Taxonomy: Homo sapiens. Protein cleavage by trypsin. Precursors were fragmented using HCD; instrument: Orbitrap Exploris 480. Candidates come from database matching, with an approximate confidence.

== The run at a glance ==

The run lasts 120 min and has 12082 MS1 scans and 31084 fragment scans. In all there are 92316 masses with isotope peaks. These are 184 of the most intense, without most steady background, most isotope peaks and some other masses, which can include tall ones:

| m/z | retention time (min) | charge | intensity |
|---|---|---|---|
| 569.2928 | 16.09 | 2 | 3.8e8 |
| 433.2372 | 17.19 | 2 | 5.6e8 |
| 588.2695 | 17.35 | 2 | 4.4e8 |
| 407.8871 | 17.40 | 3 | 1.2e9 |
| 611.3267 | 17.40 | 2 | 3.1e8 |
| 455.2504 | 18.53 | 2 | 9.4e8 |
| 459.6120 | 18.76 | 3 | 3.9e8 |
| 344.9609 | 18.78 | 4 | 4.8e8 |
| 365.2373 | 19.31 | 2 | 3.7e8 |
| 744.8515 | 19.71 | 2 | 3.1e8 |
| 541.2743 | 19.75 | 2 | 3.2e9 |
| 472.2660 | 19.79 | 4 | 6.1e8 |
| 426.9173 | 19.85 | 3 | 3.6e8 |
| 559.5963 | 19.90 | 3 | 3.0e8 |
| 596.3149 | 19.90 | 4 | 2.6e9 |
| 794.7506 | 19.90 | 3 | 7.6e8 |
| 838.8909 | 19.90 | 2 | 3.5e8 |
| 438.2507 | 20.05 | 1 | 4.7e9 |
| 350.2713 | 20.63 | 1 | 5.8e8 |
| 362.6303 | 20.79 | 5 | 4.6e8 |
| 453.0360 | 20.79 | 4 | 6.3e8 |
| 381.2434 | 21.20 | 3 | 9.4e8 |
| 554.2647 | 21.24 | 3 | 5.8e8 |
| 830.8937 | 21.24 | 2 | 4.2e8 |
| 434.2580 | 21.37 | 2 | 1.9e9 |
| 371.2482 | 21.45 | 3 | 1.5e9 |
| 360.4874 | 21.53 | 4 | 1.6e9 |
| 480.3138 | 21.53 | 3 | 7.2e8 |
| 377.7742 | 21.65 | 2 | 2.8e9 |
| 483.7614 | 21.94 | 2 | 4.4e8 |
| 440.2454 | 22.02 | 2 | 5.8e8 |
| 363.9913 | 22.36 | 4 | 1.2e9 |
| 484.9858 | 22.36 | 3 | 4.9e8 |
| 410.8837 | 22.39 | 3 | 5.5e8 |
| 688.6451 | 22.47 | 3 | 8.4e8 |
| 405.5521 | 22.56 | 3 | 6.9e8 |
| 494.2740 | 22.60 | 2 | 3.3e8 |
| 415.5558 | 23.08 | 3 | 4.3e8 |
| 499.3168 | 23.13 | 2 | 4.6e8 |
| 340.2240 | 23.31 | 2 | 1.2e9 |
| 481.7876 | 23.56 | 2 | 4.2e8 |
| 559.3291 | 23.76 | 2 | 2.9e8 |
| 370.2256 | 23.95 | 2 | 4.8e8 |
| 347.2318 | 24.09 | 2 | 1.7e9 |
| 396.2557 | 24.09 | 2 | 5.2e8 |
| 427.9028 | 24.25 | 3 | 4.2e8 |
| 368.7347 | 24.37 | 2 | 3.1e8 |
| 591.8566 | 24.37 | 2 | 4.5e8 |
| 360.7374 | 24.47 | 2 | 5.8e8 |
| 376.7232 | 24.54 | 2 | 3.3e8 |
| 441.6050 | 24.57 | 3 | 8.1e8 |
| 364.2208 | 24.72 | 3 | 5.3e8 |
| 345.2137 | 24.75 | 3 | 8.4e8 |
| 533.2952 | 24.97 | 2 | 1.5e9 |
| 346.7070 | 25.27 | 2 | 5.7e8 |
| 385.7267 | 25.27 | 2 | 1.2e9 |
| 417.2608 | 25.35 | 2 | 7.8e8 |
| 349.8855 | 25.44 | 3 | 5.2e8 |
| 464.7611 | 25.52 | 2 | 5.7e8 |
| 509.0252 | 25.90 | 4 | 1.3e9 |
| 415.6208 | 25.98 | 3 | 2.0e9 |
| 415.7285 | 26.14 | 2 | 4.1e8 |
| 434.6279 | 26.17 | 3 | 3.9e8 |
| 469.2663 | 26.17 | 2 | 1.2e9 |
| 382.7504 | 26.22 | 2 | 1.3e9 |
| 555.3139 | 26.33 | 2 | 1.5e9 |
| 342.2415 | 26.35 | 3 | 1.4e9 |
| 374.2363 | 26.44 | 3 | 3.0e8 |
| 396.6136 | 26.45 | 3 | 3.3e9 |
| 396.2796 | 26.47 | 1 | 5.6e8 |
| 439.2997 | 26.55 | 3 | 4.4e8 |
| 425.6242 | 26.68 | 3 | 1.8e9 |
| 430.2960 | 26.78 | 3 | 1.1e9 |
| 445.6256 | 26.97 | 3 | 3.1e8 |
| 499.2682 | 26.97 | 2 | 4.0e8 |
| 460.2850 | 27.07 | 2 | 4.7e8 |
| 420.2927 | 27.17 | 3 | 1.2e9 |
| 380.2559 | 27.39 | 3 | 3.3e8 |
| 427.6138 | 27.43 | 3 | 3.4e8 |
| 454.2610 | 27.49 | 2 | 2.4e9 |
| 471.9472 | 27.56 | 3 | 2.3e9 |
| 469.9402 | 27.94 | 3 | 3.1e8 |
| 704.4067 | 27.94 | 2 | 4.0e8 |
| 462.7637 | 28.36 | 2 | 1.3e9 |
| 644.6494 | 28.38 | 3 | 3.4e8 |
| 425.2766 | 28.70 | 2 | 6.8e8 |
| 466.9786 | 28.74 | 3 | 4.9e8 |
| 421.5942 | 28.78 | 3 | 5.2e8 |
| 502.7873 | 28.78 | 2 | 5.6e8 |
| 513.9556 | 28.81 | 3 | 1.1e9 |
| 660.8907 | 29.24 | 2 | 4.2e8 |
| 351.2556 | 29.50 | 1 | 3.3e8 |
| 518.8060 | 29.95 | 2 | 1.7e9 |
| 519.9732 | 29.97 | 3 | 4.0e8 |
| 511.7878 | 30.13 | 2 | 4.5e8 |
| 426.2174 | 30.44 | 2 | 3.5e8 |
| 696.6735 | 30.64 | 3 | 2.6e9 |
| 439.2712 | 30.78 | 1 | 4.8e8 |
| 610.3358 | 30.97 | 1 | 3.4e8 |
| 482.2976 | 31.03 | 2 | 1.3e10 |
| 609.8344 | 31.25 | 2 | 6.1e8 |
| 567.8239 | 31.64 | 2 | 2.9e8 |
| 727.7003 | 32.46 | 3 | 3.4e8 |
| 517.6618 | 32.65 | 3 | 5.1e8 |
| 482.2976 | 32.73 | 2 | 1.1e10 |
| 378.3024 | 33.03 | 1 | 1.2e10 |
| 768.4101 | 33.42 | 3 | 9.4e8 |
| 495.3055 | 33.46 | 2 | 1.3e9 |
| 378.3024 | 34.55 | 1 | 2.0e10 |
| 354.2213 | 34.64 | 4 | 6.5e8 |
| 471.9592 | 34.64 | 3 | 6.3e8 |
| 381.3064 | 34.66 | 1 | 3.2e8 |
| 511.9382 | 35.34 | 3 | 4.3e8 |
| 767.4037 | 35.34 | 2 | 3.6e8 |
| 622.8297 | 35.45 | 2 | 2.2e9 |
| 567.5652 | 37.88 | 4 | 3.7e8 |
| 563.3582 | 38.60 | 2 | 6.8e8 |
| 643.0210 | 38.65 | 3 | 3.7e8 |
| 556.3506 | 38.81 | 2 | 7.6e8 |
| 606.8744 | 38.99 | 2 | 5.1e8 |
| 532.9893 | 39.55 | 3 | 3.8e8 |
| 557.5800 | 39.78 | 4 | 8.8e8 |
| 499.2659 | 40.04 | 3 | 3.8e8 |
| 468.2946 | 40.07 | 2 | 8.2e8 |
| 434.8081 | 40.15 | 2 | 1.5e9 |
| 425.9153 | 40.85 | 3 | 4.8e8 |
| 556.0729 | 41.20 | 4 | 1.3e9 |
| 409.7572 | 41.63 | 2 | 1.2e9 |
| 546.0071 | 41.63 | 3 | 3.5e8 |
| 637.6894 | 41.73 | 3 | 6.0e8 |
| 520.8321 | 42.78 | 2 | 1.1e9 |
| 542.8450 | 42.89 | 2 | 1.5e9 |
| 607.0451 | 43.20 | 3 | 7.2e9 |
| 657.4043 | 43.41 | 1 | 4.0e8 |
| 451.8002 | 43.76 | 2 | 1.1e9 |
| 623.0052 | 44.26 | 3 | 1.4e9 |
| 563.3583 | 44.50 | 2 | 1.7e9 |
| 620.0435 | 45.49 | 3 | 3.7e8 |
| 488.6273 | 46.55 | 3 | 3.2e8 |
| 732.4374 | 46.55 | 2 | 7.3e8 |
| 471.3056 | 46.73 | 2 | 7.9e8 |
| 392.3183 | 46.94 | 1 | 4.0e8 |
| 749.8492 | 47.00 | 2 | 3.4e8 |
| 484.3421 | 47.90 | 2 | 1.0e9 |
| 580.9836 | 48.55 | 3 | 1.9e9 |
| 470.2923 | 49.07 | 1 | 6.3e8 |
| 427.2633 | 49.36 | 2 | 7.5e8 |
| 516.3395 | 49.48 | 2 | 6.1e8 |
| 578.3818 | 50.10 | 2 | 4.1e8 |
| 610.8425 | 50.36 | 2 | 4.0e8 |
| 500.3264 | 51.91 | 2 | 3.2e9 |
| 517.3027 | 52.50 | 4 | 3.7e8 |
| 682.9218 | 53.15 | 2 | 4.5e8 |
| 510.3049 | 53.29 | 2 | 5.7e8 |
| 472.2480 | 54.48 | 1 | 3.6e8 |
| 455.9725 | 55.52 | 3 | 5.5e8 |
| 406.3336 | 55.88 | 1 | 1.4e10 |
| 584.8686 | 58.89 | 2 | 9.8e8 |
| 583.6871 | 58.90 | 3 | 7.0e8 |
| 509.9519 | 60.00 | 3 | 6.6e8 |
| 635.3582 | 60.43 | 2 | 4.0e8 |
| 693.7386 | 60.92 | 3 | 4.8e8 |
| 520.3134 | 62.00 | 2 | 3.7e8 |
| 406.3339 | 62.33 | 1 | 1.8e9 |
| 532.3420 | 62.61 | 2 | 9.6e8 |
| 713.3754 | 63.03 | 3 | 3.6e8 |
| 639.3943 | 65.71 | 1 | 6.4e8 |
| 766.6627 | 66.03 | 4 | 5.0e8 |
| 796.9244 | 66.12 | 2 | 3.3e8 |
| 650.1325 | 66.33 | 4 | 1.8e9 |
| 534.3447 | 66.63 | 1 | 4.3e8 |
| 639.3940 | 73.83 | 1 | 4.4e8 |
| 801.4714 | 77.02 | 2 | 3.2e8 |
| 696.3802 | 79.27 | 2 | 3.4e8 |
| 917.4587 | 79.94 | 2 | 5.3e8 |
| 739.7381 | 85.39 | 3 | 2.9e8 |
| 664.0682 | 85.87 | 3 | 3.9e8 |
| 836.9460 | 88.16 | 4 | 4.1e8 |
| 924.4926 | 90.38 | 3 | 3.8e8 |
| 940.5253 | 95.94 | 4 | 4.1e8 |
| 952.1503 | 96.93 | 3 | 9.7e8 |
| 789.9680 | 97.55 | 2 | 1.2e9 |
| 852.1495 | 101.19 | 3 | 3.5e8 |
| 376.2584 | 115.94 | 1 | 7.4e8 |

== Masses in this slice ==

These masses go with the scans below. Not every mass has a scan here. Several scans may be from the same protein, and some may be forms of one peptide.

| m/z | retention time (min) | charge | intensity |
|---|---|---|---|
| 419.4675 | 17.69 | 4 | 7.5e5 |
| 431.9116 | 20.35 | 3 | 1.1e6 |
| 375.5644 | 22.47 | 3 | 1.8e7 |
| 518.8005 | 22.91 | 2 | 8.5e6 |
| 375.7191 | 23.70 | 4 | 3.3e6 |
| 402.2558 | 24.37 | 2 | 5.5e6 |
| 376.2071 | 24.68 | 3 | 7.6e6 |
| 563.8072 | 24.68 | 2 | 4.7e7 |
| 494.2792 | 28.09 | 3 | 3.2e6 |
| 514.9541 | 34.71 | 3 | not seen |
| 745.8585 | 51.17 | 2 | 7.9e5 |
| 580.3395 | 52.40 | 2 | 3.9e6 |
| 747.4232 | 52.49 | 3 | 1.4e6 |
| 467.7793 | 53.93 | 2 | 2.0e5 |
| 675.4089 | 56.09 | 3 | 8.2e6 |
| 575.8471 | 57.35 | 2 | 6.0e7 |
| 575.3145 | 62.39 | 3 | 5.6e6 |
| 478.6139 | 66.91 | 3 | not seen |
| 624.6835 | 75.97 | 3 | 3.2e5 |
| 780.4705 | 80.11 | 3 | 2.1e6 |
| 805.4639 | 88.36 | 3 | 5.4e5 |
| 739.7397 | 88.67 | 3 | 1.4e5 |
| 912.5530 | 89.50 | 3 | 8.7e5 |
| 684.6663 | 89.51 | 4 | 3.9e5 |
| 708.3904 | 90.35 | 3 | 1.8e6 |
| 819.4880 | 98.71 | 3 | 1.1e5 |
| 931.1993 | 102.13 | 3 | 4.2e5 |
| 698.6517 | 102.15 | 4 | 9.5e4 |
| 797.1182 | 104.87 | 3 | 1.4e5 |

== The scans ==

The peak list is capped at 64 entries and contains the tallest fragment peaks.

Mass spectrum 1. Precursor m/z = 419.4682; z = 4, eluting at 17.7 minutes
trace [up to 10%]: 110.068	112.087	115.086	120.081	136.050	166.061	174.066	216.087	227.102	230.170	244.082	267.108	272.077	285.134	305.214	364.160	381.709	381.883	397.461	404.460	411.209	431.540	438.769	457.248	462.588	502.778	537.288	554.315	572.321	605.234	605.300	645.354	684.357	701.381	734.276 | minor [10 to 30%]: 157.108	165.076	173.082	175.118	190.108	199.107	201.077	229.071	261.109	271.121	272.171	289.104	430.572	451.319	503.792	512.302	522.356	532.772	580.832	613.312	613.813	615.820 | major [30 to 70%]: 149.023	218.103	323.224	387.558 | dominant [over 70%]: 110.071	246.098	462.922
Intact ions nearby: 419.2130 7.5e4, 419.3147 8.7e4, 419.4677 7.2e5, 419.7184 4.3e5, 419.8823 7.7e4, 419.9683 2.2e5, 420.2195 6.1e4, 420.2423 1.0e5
Best hit: no confident match

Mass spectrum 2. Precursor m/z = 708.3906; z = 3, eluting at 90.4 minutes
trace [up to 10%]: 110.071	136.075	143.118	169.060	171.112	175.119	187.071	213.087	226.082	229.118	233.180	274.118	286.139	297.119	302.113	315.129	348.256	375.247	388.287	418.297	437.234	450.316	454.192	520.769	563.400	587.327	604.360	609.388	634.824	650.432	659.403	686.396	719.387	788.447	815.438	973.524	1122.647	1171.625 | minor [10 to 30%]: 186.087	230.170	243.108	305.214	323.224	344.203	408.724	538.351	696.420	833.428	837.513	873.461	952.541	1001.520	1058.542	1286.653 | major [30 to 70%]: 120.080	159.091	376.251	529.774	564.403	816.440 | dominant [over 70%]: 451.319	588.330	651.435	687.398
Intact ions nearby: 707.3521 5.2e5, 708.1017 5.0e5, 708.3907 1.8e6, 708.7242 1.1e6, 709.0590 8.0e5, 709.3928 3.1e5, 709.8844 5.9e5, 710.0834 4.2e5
Best hit: (+304.21)-APDVEGQGLDWSLK(+304.21) (99%)
Peak labels: y1 (451.32), y2 (564.40), y3 (651.44), y4 (837.51), y5 (952.54), y7 (1122.65), b1 (376.25), b3 (588.33), b4 (687.40), b5 (816.44), b6 (873.46), b7 (1001.52), b8 (1058.54), b9 (1171.63), b10 (1286.65), a1 (348.26), a4 (659.40), a5 (788.45), a7 (973.52), int GL-CO (143.12), int EG-H2O (169.06), int GL (171.11), int GQ (186.09), int EG (187.07), int PD (213.09), int VE (229.12), int GQG (243.11), int WS (274.12), int VEG (286.14), int EGQ-H2O (297.12), int DW (302.11), int EGQ (315.13), imm. W (159.09), tag ion (305.21)

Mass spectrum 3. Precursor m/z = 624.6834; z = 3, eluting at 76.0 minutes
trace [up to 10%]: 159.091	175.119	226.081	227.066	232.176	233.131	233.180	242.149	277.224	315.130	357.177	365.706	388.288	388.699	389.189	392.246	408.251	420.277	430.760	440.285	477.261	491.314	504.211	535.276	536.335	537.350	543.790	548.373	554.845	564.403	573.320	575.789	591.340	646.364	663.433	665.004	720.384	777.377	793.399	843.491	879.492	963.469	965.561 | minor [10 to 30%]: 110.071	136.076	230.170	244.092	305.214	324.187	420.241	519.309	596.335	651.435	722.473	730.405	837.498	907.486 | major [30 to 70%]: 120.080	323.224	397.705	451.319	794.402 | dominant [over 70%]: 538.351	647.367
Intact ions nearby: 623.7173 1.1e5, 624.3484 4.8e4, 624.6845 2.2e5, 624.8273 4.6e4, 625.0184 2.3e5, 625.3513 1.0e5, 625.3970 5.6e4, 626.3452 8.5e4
Best hit: (+304.21)-DVQM(+15.99)LQDAISK(+304.21) (99%)
Peak labels: y1 (451.32), y2 (538.35), y3 (651.44), y4 (722.47), y5 (837.50), y6 (965.56), b1 (420.24), b2 (519.31), b3 (647.37), b4 (794.40), b5 (907.49), b4-CH4SO (730.41), b4-NH3 (777.38), b5-CH4SO (843.49), a1 (392.25), a2 (491.31), a5 (879.49), int LQ (242.15), int QD (244.09), int QDA (315.13), int LQD (357.18), int M(+15.99)LQD (504.21), tag ion (305.21)

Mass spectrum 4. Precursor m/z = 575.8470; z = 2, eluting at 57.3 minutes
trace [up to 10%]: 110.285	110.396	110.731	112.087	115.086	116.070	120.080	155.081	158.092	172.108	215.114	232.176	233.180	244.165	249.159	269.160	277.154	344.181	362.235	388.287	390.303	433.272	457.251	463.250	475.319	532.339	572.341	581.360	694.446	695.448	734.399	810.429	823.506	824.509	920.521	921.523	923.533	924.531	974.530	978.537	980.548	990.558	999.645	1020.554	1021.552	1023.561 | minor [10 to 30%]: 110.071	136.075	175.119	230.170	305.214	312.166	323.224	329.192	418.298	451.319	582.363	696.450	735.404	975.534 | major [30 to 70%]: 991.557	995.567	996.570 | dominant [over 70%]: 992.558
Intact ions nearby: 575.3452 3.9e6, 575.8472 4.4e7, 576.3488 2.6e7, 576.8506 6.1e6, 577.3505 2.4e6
Best hit: (+304.21)-IYLQPGR (95%)
Peak labels: y1 (175.12), y3 (329.19), y4 (457.25), b1 (418.30), b2 (581.36), b3 (694.45), y1-NH3 (158.09), y2-NH3 (215.11), y3-NH3 (312.17), a1 (390.30), imm. R-NH3 (112.09), imm. Y (136.08), tag ion (305.21)

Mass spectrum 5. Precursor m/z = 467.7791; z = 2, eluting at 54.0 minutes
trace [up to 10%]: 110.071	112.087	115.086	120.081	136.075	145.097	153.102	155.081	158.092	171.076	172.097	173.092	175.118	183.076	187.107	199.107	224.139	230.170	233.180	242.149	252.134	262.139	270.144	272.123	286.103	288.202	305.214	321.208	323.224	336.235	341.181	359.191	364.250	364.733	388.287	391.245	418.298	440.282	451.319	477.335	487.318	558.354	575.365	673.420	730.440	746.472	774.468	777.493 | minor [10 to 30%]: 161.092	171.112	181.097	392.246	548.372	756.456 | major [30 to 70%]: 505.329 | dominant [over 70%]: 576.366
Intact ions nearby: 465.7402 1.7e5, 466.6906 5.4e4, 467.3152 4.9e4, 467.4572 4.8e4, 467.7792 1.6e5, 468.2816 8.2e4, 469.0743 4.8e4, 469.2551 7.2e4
Best hit: (+304.21)-SLAPTAA (95%)
Peak labels: y2 (161.09), y3 (262.14), y4 (359.19), b1 (392.25), b2 (505.33), b3 (576.37), b4 (673.42), b5 (774.47), y4-H2O (341.18), b2-H2O (487.32), b3-H2O (558.35), b5-H2O (756.46), a1 (364.25), a2 (477.34), a3 (548.37), a5 (746.47), int TA-CO (145.10), int TA-H2O (155.08), int PT-CO (171.11), int TA (173.09), int PT-H2O (181.10), int PT (199.11), int APT-H2O (252.13), int APT (270.14), tag ion (305.21)

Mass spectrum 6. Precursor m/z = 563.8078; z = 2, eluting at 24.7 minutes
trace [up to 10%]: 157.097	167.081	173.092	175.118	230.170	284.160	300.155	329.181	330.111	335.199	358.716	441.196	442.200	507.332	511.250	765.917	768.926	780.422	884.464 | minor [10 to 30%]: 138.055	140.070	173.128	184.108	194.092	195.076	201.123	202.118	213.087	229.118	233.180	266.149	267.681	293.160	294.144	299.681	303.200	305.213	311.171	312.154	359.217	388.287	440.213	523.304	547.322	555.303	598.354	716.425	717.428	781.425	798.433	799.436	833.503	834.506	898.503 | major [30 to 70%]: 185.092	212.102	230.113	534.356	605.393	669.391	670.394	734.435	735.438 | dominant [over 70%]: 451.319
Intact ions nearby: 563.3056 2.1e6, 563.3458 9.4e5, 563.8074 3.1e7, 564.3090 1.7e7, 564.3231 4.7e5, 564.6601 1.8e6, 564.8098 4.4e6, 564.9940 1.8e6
Best hit: QTVEAM(+15.99)K(+304.21) (99%)
Peak labels: y1 (451.32), y2 (598.35), y3 (669.39), y4 (798.43), b2 (230.11), b3 (329.18), y2-CH4SO (534.36), y3-CH4SO (605.39), y4-CH4SO (734.44), y4-H2O (780.42), y5-CH4SO (833.50), b2-H2O (212.10), b2-NH3 (213.09), b3-H2O (311.17), b3-NH3 (312.15), b4-H2O (440.21), b4-NH3 (441.20), b5-H2O (511.25), a2 (202.12), int VEA (300.16), tag ion (305.21)

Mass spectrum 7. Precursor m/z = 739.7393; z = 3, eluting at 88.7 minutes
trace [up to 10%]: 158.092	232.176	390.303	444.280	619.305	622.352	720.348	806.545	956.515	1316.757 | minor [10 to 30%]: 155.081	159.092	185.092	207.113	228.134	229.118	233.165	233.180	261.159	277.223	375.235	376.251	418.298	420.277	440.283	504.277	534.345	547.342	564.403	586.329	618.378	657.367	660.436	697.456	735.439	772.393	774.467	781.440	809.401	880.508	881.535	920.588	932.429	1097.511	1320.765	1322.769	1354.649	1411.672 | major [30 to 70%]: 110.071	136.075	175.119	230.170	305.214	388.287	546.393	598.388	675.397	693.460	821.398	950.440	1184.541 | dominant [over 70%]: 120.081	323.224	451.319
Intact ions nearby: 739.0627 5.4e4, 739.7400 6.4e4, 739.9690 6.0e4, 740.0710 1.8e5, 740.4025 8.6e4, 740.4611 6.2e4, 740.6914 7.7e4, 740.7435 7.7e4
Best hit: K(+304.21)LFIGGLSFETTDESLR (75%) / (+304.21)-KLFIGGLSFETTDESLR (20%)
Positional isomers that this scan does not fully resolve.
Peak labels, taking the likeliest candidate: y1 (175.12), y3 (375.24), y4 (504.28), y5 (619.31), y6 (720.35), y7 (821.40), y8 (950.44), y9 (1097.51), y10 (1184.54), y12 (1354.65), y13 (1411.67), b2 (546.39), b3 (693.46), b4 (806.55), b6 (920.59), y1-NH3 (158.09), y8-H2O (932.43), int IGG (228.13), imm. F (120.08), tag ion (305.21)

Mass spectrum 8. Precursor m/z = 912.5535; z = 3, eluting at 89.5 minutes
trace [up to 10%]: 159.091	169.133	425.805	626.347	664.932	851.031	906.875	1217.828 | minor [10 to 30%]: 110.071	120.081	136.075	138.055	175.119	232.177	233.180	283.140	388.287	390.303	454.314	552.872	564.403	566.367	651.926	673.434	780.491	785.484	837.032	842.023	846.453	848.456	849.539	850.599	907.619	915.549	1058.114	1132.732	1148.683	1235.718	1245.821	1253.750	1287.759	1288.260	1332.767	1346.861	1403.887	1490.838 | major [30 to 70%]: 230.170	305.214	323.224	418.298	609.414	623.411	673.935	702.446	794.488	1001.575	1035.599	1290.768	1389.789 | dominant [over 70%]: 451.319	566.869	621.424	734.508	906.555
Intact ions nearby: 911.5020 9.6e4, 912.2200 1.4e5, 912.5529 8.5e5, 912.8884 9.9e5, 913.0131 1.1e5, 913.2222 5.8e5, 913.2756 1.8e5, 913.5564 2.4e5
Best hit: (+304.21)-LK(+304.21)GPQITGPSLEGDLGLK(+304.21) (99%)
Peak labels: y1 (451.32), y2 (564.40), y3 (621.42), y4 (734.51), y5 (849.54), y6 (906.56), y7 (1035.60), y8 (1148.68), y9 (1235.72), y10 (1332.77), y11 (1389.79), y12 (1490.84), b1 (418.30), b2 (850.60), b2++ (425.81), b3 (907.62), b3++ (454.31), b5 (1132.73), b5++ (566.87), b6 (1245.82), b6++ (623.41), b7 (1346.86), b7++ (673.94), b8 (1403.89), b8++ (702.45), b10++ (794.49), b11++ (851.03), b12++ (915.55), b14++ (1001.58), b15++ (1058.11), b7-H2O++ (664.93), b10-H2O++ (785.48), b11-H2O++ (842.02), a1 (390.30), a6 (1217.83), precursor-NH3+++ (906.88), int GPQ (283.14), tag ion (305.21)

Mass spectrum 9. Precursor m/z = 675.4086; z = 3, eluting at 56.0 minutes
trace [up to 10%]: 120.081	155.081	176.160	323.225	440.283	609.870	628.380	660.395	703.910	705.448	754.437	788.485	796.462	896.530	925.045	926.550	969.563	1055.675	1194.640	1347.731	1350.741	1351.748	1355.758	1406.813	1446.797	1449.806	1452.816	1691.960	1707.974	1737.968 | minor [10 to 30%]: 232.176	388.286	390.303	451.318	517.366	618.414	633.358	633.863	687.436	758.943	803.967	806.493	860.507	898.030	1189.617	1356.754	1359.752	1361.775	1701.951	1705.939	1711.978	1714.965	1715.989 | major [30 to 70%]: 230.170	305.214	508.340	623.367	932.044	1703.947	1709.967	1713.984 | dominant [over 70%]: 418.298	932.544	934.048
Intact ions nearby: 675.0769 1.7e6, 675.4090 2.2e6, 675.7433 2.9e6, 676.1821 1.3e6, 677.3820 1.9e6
Best hit: (+304.21)-IVTSTYK(+304.21)DGK(+304.21) (99%)
Peak labels: y1 (451.32), y2 (508.34), y3 (623.37), y4 (1055.68), y5++ (609.87), y6++ (660.40), y7 (1406.81), y7++ (703.91), y8++ (754.44), y9++ (803.97), b1 (418.30), b2 (517.37), b3 (618.41), b4 (705.45), b5 (806.49), b6 (969.56), b8++ (758.94), b4-H2O (687.44), b5-H2O (788.49), a1 (390.30), tag ion (305.21)

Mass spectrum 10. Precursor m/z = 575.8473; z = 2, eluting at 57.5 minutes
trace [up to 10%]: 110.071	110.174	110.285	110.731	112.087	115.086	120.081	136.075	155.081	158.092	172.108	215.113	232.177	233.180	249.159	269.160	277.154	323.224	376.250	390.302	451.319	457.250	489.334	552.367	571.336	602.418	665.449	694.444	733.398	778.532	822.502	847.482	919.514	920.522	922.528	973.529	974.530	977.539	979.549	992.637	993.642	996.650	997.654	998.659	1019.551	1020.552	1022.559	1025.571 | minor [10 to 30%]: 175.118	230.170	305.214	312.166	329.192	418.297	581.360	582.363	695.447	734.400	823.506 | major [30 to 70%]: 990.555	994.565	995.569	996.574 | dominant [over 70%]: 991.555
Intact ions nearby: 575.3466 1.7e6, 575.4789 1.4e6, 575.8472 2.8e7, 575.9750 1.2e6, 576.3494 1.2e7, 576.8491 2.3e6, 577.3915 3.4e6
The same precursor as scan 4 and at about the same time. Shared peaks include that scan's b1, b2, b3, y1, y3 and y4.
Best hit: (+304.21)-IYLQPGR (95%)
Peak labels: y1 (175.12), y3 (329.19), y4 (457.25), y6 (733.40), b1 (418.30), b2 (581.36), b3 (694.44), b4 (822.50), y1-NH3 (158.09), y2-NH3 (215.11), y3-NH3 (312.17), y5-NH3++ (277.15), a1 (390.30), imm. R-NH3 (112.09), imm. Y (136.08), tag ion (305.21)

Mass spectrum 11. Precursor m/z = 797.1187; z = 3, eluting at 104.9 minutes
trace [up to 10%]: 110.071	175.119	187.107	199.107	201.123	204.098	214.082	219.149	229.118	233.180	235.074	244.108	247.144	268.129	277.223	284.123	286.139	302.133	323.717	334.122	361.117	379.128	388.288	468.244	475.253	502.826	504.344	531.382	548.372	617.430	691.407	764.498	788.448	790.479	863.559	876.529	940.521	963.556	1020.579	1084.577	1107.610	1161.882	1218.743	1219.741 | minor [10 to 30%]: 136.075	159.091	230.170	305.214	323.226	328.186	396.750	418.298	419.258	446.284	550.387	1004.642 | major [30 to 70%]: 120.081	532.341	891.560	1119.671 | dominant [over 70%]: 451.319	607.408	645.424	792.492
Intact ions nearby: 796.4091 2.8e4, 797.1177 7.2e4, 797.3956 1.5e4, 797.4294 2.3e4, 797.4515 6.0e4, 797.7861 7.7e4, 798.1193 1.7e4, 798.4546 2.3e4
Best hit: (+304.21)-NILFVIDVSGSM(+15.99)WGVK(+304.21) (99%)
Peak labels: y1 (451.32), y2 (550.39), y3 (607.41), y5 (940.52), y7 (1084.58), b1 (419.26), b2 (532.34), b3 (645.42), b4 (792.49), b5 (891.56), b6 (1004.64), b7 (1119.67), b8 (1218.74), y5-CH4SO (876.53), y6-CH4SO (963.56), y7-CH4SO (1020.58), y8-CH4SO (1107.61), a2 (504.34), a3 (617.43), a4 (764.50), int VS (187.11), int ID-CO (201.12), int FV-CO (219.15), int ID (229.12), int SM(+15.99) (235.07), int WG (244.11), int FV (247.14), int DVS-H2O (284.12), int DVS (302.13), int VID (328.19), int M(+15.99)W (334.12), int SGSM(+15.99) (379.13), int FVID (475.25), imm. F (120.08), imm. W (159.09), tag ion (305.21), b8 iso1 (1219.74)

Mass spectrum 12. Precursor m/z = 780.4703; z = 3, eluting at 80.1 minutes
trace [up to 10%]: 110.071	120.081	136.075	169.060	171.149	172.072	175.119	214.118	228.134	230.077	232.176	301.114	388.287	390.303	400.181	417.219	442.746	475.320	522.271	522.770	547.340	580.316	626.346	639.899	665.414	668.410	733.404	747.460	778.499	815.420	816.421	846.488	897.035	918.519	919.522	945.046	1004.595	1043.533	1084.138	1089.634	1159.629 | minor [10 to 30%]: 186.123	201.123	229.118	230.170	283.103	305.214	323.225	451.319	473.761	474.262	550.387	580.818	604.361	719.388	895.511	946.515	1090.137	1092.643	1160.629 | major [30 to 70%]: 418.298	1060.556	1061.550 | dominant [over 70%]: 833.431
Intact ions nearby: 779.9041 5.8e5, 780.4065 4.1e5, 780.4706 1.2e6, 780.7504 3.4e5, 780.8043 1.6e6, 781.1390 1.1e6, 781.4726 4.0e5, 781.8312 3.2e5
Best hit: (+304.21)-LEGELK(+304.21)GPELDVK(+304.21) (99%)
Peak labels: y1 (451.32), y2 (550.39), y3 (665.41), y4 (778.50), y6 (1004.60), y8++ (747.46), y11++ (897.04), b1 (418.30), b2 (547.34), b3 (604.36), b4 (733.40), b5 (846.49), b6++ (639.90), b7++ (668.41), b11++ (895.51), b12++ (945.05), a1 (390.30), tag ion (305.21)

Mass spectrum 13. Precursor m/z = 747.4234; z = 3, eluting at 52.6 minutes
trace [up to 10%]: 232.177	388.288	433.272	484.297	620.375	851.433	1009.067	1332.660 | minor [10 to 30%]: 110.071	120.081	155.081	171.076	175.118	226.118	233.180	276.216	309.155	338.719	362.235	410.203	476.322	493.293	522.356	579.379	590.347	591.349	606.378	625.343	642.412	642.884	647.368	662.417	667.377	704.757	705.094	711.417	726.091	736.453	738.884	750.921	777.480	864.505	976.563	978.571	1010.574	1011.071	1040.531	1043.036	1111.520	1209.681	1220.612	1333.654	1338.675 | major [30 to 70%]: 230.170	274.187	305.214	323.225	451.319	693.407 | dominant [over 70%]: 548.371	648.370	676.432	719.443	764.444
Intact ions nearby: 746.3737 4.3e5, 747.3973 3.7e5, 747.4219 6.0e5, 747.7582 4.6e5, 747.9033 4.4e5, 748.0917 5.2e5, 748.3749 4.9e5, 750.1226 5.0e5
Best hit: (+304.21)-M(+15.99)K(+304.21)M(+15.99)PTFSTPGAK(+304.21) (99%)
Peak labels: y1 (451.32), y2 (522.36), y3 (579.38), y4 (676.43), y4++ (338.72), y5 (777.48), y6 (864.51), y9 (1209.68), precursor-CH4SO+++ (726.09), imm. F (120.08), tag ion (305.21)

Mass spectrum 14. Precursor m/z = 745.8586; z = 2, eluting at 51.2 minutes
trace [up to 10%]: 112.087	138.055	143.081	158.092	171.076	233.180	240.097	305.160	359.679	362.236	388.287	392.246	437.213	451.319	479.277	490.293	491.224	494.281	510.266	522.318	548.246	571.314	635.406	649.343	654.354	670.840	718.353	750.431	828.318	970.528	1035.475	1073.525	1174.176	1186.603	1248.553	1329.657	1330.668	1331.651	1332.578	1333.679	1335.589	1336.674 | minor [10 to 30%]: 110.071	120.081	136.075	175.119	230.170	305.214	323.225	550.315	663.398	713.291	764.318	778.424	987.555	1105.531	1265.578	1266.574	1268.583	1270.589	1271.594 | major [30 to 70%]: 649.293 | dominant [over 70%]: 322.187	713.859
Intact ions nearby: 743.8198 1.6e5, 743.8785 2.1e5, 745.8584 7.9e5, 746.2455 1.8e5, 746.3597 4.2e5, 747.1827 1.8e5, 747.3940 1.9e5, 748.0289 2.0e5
Best hit: (+304.21)-SSALDM(+15.99)EN(+0.98)FR (99%)
Peak labels: y1 (175.12), y2 (322.19), y3 (437.21), y5 (713.29), y6 (828.32), b1 (392.25), b2 (479.28), b3 (550.32), b4 (663.40), b5 (778.42), y1-NH3 (158.09), y2-NH3 (305.16), y4-H2O (548.25), y5-CH4SO (649.29), y6-CH4SO (764.32), y9-CH4SO (1035.48), b8-CH4SO (1105.53), a3 (522.32), a4 (635.41), a5 (750.43), precursor-CH4SO++ (713.86), imm. R-NH3 (112.09), imm. F (120.08), tag ion (305.21)

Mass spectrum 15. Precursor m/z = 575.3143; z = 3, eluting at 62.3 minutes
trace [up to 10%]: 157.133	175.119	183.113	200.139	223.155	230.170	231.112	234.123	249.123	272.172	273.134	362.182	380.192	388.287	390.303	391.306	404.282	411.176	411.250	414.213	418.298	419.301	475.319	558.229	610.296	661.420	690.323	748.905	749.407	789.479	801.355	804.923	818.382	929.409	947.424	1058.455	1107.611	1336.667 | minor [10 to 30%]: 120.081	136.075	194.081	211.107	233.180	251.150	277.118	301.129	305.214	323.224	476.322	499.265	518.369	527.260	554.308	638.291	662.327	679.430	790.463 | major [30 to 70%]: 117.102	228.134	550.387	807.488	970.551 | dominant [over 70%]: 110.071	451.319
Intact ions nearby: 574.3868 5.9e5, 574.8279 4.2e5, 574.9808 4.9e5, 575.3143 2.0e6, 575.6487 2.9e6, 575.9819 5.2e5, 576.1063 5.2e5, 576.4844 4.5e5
Best hit: VQFELHYQEVK(+304.21) (99%)
Peak labels: y1 (451.32), y2 (550.39), y3 (679.43), y4 (807.49), y5 (970.55), y6 (1107.61), y6++ (554.31), y9++ (748.91), b2 (228.13), y3-H2O (661.42), y4-H2O (789.48), y4-NH3 (790.46), b2-NH3 (211.11), a2 (200.14), int LH-CO (223.16), int FE-CO (249.12), int LH (251.15), int HY-CO (273.13), int FE (277.12), int HY (301.13), int ELH-H2O (362.18), int ELH (380.19), int LHY (414.21), int FELH (527.26), int HYQE (558.23), imm. H (110.07), imm. F (120.08), imm. Y (136.08), tag ion (305.21), y9++ iso1 (749.41)

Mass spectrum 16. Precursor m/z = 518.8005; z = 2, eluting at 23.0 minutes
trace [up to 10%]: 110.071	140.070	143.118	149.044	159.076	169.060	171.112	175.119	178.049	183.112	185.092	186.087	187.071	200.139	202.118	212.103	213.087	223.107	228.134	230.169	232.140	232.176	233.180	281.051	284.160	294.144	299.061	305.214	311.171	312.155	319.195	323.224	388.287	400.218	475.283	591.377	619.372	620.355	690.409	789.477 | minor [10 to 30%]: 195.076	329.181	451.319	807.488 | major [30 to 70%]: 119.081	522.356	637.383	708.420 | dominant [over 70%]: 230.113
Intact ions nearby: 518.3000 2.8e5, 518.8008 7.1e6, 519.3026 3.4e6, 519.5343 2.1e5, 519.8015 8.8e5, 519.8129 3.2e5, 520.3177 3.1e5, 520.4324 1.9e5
Best hit: TQVADAK(+304.21) (99%)
Peak labels: y1 (451.32), y2 (522.36), y3 (637.38), y4 (708.42), y5 (807.49), b2 (230.11), b3 (329.18), b4 (400.22), y3-H2O (619.37), y3-NH3 (620.36), y4-H2O (690.41), y5-H2O (789.48), b2-H2O (212.10), b2-NH3 (213.09), b3-H2O (311.17), b3-NH3 (312.16), a2 (202.12), int VA-CO (143.12), int AD-CO (159.08), int VA (171.11), int AD (187.07), int QV-CO (200.14), int QV (228.13), tag ion (305.21)

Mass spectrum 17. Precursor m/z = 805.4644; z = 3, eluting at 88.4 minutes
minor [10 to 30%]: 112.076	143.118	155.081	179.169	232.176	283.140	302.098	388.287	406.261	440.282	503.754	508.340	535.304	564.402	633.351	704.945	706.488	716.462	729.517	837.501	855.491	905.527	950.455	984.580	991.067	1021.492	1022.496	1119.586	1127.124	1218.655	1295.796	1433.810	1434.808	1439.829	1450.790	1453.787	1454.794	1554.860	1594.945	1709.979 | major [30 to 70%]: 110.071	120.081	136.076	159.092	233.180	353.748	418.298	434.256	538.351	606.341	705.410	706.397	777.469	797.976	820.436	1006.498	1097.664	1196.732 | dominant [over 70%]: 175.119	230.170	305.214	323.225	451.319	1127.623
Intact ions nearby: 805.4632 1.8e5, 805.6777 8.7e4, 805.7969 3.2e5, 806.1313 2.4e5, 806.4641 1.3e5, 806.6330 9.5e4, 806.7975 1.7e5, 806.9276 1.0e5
Best hit: (+304.21)-ETAVDGELVVLYDVK(+304.21)R (99%)
Peak labels: y1 (175.12), y3 (706.49), y3++ (353.75), y5 (984.58), y6 (1097.66), y7 (1196.73), y8 (1295.80), y9++ (704.95), y11 (1594.95), y11++ (797.98), y12 (1709.98), y12++ (855.49), y15++ (991.07), b1 (434.26), b2 (535.30), b3 (606.34), b4 (705.41), b5 (820.44), b7 (1006.50), b8 (1119.59), b9 (1218.66), a1 (406.26), int DGE (302.10), imm. Y (136.08), tag ion (305.21)

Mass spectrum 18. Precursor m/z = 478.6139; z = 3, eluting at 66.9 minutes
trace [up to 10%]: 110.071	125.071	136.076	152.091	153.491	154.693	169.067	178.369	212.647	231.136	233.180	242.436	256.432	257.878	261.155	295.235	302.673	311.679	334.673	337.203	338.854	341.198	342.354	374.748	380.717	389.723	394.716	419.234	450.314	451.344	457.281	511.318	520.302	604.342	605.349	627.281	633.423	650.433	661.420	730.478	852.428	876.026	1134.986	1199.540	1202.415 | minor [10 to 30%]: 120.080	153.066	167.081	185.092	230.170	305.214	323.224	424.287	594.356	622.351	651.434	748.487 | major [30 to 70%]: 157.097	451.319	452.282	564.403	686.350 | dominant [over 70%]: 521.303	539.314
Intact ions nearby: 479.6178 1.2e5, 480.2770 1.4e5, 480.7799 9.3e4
Best hit: (+304.21)-FSM(+15.99)PSLK(+304.21) (99%)
Peak labels: y1 (451.32), y2 (564.40), y3 (651.43), y4 (748.49), y4++ (374.75), b1 (452.28), b2 (539.31), b3 (686.35), y3-H2O (633.42), y4-H2O (730.48), b2-H2O (521.30), b3-CH4SO (622.35), b5-H2O (852.43), a1 (424.29), a2 (511.32), precursor-CH4SO+++ (457.28), int PS-CO (157.10), int PS-H2O (167.08), int PS (185.09), imm. F (120.08), tag ion (305.21)

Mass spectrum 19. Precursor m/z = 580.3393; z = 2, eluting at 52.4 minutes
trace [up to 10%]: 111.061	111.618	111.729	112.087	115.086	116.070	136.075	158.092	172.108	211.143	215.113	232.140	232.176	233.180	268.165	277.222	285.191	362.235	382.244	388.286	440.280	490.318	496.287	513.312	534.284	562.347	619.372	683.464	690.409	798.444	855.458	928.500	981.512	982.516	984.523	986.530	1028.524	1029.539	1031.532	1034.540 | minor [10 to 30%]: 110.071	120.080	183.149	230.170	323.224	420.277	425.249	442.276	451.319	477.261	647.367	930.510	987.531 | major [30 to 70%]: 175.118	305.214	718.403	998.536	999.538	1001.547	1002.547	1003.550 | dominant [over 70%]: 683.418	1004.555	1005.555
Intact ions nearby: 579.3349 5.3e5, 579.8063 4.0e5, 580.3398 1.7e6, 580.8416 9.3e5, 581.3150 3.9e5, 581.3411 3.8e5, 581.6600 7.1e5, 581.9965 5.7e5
Best hit: (+304.21)-GDGLAPLGR (99%)
Peak labels: y1 (175.12), y2 (232.14), y4 (442.28), y5 (513.31), y7 (683.42), y8 (798.44), b1 (362.24), b2 (477.26), b3 (534.28), b4 (647.37), b5 (718.40), y1-NH3 (158.09), y2-NH3 (215.11), y4-NH3 (425.25), y5-NH3 (496.29), a4 (619.37), a5 (690.41), int PLG (268.17), imm. R-NH3 (112.09), tag ion (305.21)

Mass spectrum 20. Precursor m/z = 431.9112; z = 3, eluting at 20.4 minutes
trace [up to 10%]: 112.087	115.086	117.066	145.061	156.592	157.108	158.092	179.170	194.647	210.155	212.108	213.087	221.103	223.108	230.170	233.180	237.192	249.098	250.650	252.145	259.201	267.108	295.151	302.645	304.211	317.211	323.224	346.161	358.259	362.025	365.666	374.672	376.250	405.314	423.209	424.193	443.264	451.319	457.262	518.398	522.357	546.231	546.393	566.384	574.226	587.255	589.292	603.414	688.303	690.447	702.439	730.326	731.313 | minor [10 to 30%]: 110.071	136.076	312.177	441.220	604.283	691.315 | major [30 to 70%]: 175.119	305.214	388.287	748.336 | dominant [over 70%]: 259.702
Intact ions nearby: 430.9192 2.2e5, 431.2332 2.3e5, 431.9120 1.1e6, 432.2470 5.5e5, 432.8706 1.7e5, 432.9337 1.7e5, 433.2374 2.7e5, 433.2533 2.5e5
Best hit: K(+304.21)LGSYEHR (90%)
Peak labels: y1 (175.12), y2 (312.18), y2++ (156.59), y3 (441.22), y4 (604.28), y4++ (302.65), y5 (691.32), y5++ (346.16), y6 (748.34), y6++ (374.67), b2 (546.39), b3 (603.41), b4 (690.45), y1-H2O (157.11), y1-NH3 (158.09), y2-NH3 (295.15), y3-H2O (423.21), y3-NH3 (424.19), y3-H2O++ (212.11), y4-NH3 (587.26), y6-H2O (730.33), y6-NH3 (731.31), y6-H2O++ (365.67), a1 (405.31), a2 (518.40), int GS-CO (117.07), int GS (145.06), int EH-H2O (249.10), int EH (267.11), imm. H (110.07), imm. R-NH3 (112.09), imm. Y (136.08), tag ion (305.21)

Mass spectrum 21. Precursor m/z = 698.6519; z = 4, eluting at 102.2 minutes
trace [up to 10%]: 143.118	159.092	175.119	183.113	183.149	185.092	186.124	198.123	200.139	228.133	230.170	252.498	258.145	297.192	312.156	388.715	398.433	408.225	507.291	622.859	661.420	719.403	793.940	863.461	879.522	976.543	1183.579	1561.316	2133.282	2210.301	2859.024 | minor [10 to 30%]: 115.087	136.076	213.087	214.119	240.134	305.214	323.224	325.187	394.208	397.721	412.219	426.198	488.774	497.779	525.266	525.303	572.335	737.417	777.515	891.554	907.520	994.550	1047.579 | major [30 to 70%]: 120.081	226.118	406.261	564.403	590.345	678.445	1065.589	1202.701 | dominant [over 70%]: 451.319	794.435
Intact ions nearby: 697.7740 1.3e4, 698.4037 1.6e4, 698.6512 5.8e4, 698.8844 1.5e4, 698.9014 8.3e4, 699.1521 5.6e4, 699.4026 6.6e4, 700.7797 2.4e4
Best hit: (+304.21)-TPSFGISAPQVSIPDVNVNLK(+304.21) (99%)
Peak labels: y1 (451.32), y2 (564.40), y3 (678.45), y4 (777.52), y5 (891.55), y8 (1202.70), b1 (406.26), b3 (590.35), b4 (737.42), b5 (794.44), b6 (907.52), b7 (994.55), b8 (1065.59), y3-NH3 (661.42), b3-H2O (572.34), b4-H2O (719.40), b7-H2O (976.54), b8-H2O (1047.58), a6 (879.52), int PS (185.09), int VN-CO (186.12), int PQ-CO (198.12), int QV-CO (200.14), int PD (213.09), int VN (214.12), int PQ (226.12), int QV (228.13), int GIS-H2O (240.13), int GIS (258.15), int PDV (312.16), int PQV (325.19), int PQVS (412.22), int PDVN (426.20), int PDVNV (525.27), int PQVSI (525.30), imm. F (120.08), tag ion (305.21)

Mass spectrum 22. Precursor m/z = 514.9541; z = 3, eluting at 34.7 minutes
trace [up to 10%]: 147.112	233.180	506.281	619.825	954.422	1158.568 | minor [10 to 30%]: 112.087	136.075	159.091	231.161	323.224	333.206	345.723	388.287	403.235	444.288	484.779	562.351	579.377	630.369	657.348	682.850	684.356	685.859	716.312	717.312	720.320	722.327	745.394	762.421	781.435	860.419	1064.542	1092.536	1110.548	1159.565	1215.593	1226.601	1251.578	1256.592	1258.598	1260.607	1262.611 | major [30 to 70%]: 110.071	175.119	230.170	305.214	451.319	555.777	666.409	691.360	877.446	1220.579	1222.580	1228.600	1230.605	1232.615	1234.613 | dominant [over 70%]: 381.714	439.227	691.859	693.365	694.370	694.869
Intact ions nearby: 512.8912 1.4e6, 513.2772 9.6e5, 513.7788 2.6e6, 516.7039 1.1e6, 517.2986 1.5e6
Best hit: (+304.21)-RWDDSQK(+304.21) (99%)
Peak labels: y1 (451.32), y2 (579.38), y3 (666.41), y4 (781.44), b1++ (231.16), b3 (762.42), b3++ (381.71), b4 (877.45), b4++ (439.23), b6 (1092.54), y2-NH3 (562.35), b2-NH3 (630.37), b3-NH3 (745.39), b4-NH3 (860.42), a6 (1064.54), imm. R-NH3 (112.09), imm. W (159.09), tag ion (305.21)

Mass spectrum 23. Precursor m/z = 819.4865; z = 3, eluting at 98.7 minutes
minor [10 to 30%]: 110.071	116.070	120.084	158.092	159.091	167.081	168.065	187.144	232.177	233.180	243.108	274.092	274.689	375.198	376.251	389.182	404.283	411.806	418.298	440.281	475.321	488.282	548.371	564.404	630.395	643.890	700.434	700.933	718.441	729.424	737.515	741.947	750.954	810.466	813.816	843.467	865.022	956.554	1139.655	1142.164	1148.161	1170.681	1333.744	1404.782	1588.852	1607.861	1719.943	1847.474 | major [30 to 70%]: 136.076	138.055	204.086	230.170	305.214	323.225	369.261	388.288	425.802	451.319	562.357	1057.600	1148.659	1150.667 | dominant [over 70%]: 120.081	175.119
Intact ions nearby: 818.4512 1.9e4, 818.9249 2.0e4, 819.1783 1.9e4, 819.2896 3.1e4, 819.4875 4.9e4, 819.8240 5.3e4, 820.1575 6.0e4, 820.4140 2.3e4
Best hit: (+304.21)-K(+304.21)LW(+15.99)AYLTINQLLAER (90%)
Peak labels: y1 (175.12), y3 (375.20), y4 (488.28), y6 (729.42), y7 (843.47), y8 (956.55), y9 (1057.60), y10 (1170.68), y11 (1333.74), y12 (1404.78), y14 (1719.94), b1 (737.52), b1++ (369.26), b2++ (425.80), b4++ (562.36), b5++ (643.89), b6++ (700.43), b7++ (750.95), y1-NH3 (158.09), y13-H2O (1588.85), b7-H2O++ (741.95), precursor-NH3+++ (813.82), imm. Y (136.08), imm. W (159.09), tag ion (305.21), b6++ iso1 (700.93)

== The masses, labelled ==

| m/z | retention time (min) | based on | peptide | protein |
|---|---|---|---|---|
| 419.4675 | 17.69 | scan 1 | no label | - |
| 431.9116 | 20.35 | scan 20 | K(+304.21)LGSYEHR | ITIH2 |
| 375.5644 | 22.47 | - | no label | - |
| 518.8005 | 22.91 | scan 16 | TQVADAK(+304.21) | ITIH2 |
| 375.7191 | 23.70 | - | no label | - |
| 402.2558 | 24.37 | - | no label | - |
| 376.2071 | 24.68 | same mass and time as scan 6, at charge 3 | QTVEAM(+15.99)K(+304.21) | ITIH2 |
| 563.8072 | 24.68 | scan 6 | QTVEAM(+15.99)K(+304.21) | ITIH2 |
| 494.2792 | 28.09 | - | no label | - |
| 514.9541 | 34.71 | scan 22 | (+304.21)-RWDDSQK(+304.21) | CDC37 |
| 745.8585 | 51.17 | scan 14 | (+304.21)-SSALDM(+15.99)EN(+0.98)FR | ITIH2 |
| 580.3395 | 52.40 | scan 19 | (+304.21)-GDGLAPLGR | CTSZ |
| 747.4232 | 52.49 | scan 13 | (+304.21)-M(+15.99)K(+304.21)M(+15.99)PTFSTPGAK(+304.21) | AHNAK |
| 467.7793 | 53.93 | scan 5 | (+304.21)-SLAPTAA | ITIH2 |
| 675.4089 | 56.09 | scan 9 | (+304.21)-IVTSTYK(+304.21)DGK(+304.21) | CTSZ |
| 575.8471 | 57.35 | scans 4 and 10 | (+304.21)-IYLQPGR | ITIH2 |
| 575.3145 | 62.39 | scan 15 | VQFELHYQEVK(+304.21) | ITIH2 |
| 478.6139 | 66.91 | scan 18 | (+304.21)-FSM(+15.99)PSLK(+304.21) | AHNAK |
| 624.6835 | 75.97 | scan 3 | (+304.21)-DVQM(+15.99)LQDAISK(+304.21) | CDC37 |
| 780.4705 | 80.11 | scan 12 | (+304.21)-LEGELK(+304.21)GPELDVK(+304.21) | AHNAK |
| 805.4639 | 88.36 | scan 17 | (+304.21)-ETAVDGELVVLYDVK(+304.21)R | ITIH2 |
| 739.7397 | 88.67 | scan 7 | K(+304.21)LFIGGLSFETTDESLR (site uncertain) | HNRNPA1 (or a close relative) |
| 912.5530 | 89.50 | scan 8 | (+304.21)-LK(+304.21)GPQITGPSLEGDLGLK(+304.21) | AHNAK |
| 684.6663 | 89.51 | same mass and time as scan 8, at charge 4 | (+304.21)-LK(+304.21)GPQITGPSLEGDLGLK(+304.21) | AHNAK |
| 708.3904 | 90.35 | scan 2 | (+304.21)-APDVEGQGLDWSLK(+304.21) | AHNAK |
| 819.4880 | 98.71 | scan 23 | (+304.21)-K(+304.21)LW(+15.99)AYLTINQLLAER | ITIH2 |
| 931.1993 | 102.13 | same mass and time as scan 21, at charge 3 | (+304.21)-TPSFGISAPQVSIPDVNVNLK(+304.21) | AHNAK |
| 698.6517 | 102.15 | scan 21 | (+304.21)-TPSFGISAPQVSIPDVNVNLK(+304.21) | AHNAK |
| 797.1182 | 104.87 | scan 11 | (+304.21)-NILFVIDVSGSM(+15.99)WGVK(+304.21) | ITIH2 |

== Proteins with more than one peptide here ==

- Scans 2, 8, 12, 13, 18 and 21: 6 peptides of Neuroblast differentiation-associated protein AHNAK (AHNAK, Q09666). These scans cover residues 370-387, 631-642, 1006-1012, 1112-1125, 2337-2349 and 5184-5204 of its 5890 residues.
- Scans 3 and 22: 2 peptides of Hsp90 co-chaperone Cdc37 (CDC37, Q16543). These scans cover residues 167-173 and 313-323 of its 378 residues.
- Scans 4, 5, 6, 10, 11, 14, 15, 16, 17, 20 and 23: 10 peptides of Inter-alpha-trypsin inhibitor heavy chain H2 (ITIH2, P19823). These scans cover residues 157-166, 177-187, 190-204, 266-281, 310-325, 328-334, 368-374 and 582-603 of its 946 residues.
- Scans 9 and 19: 2 peptides of Cathepsin Z (CTSZ, Q9UBR2). These scans cover residues 39-47 and 275-284 of its 303 residues.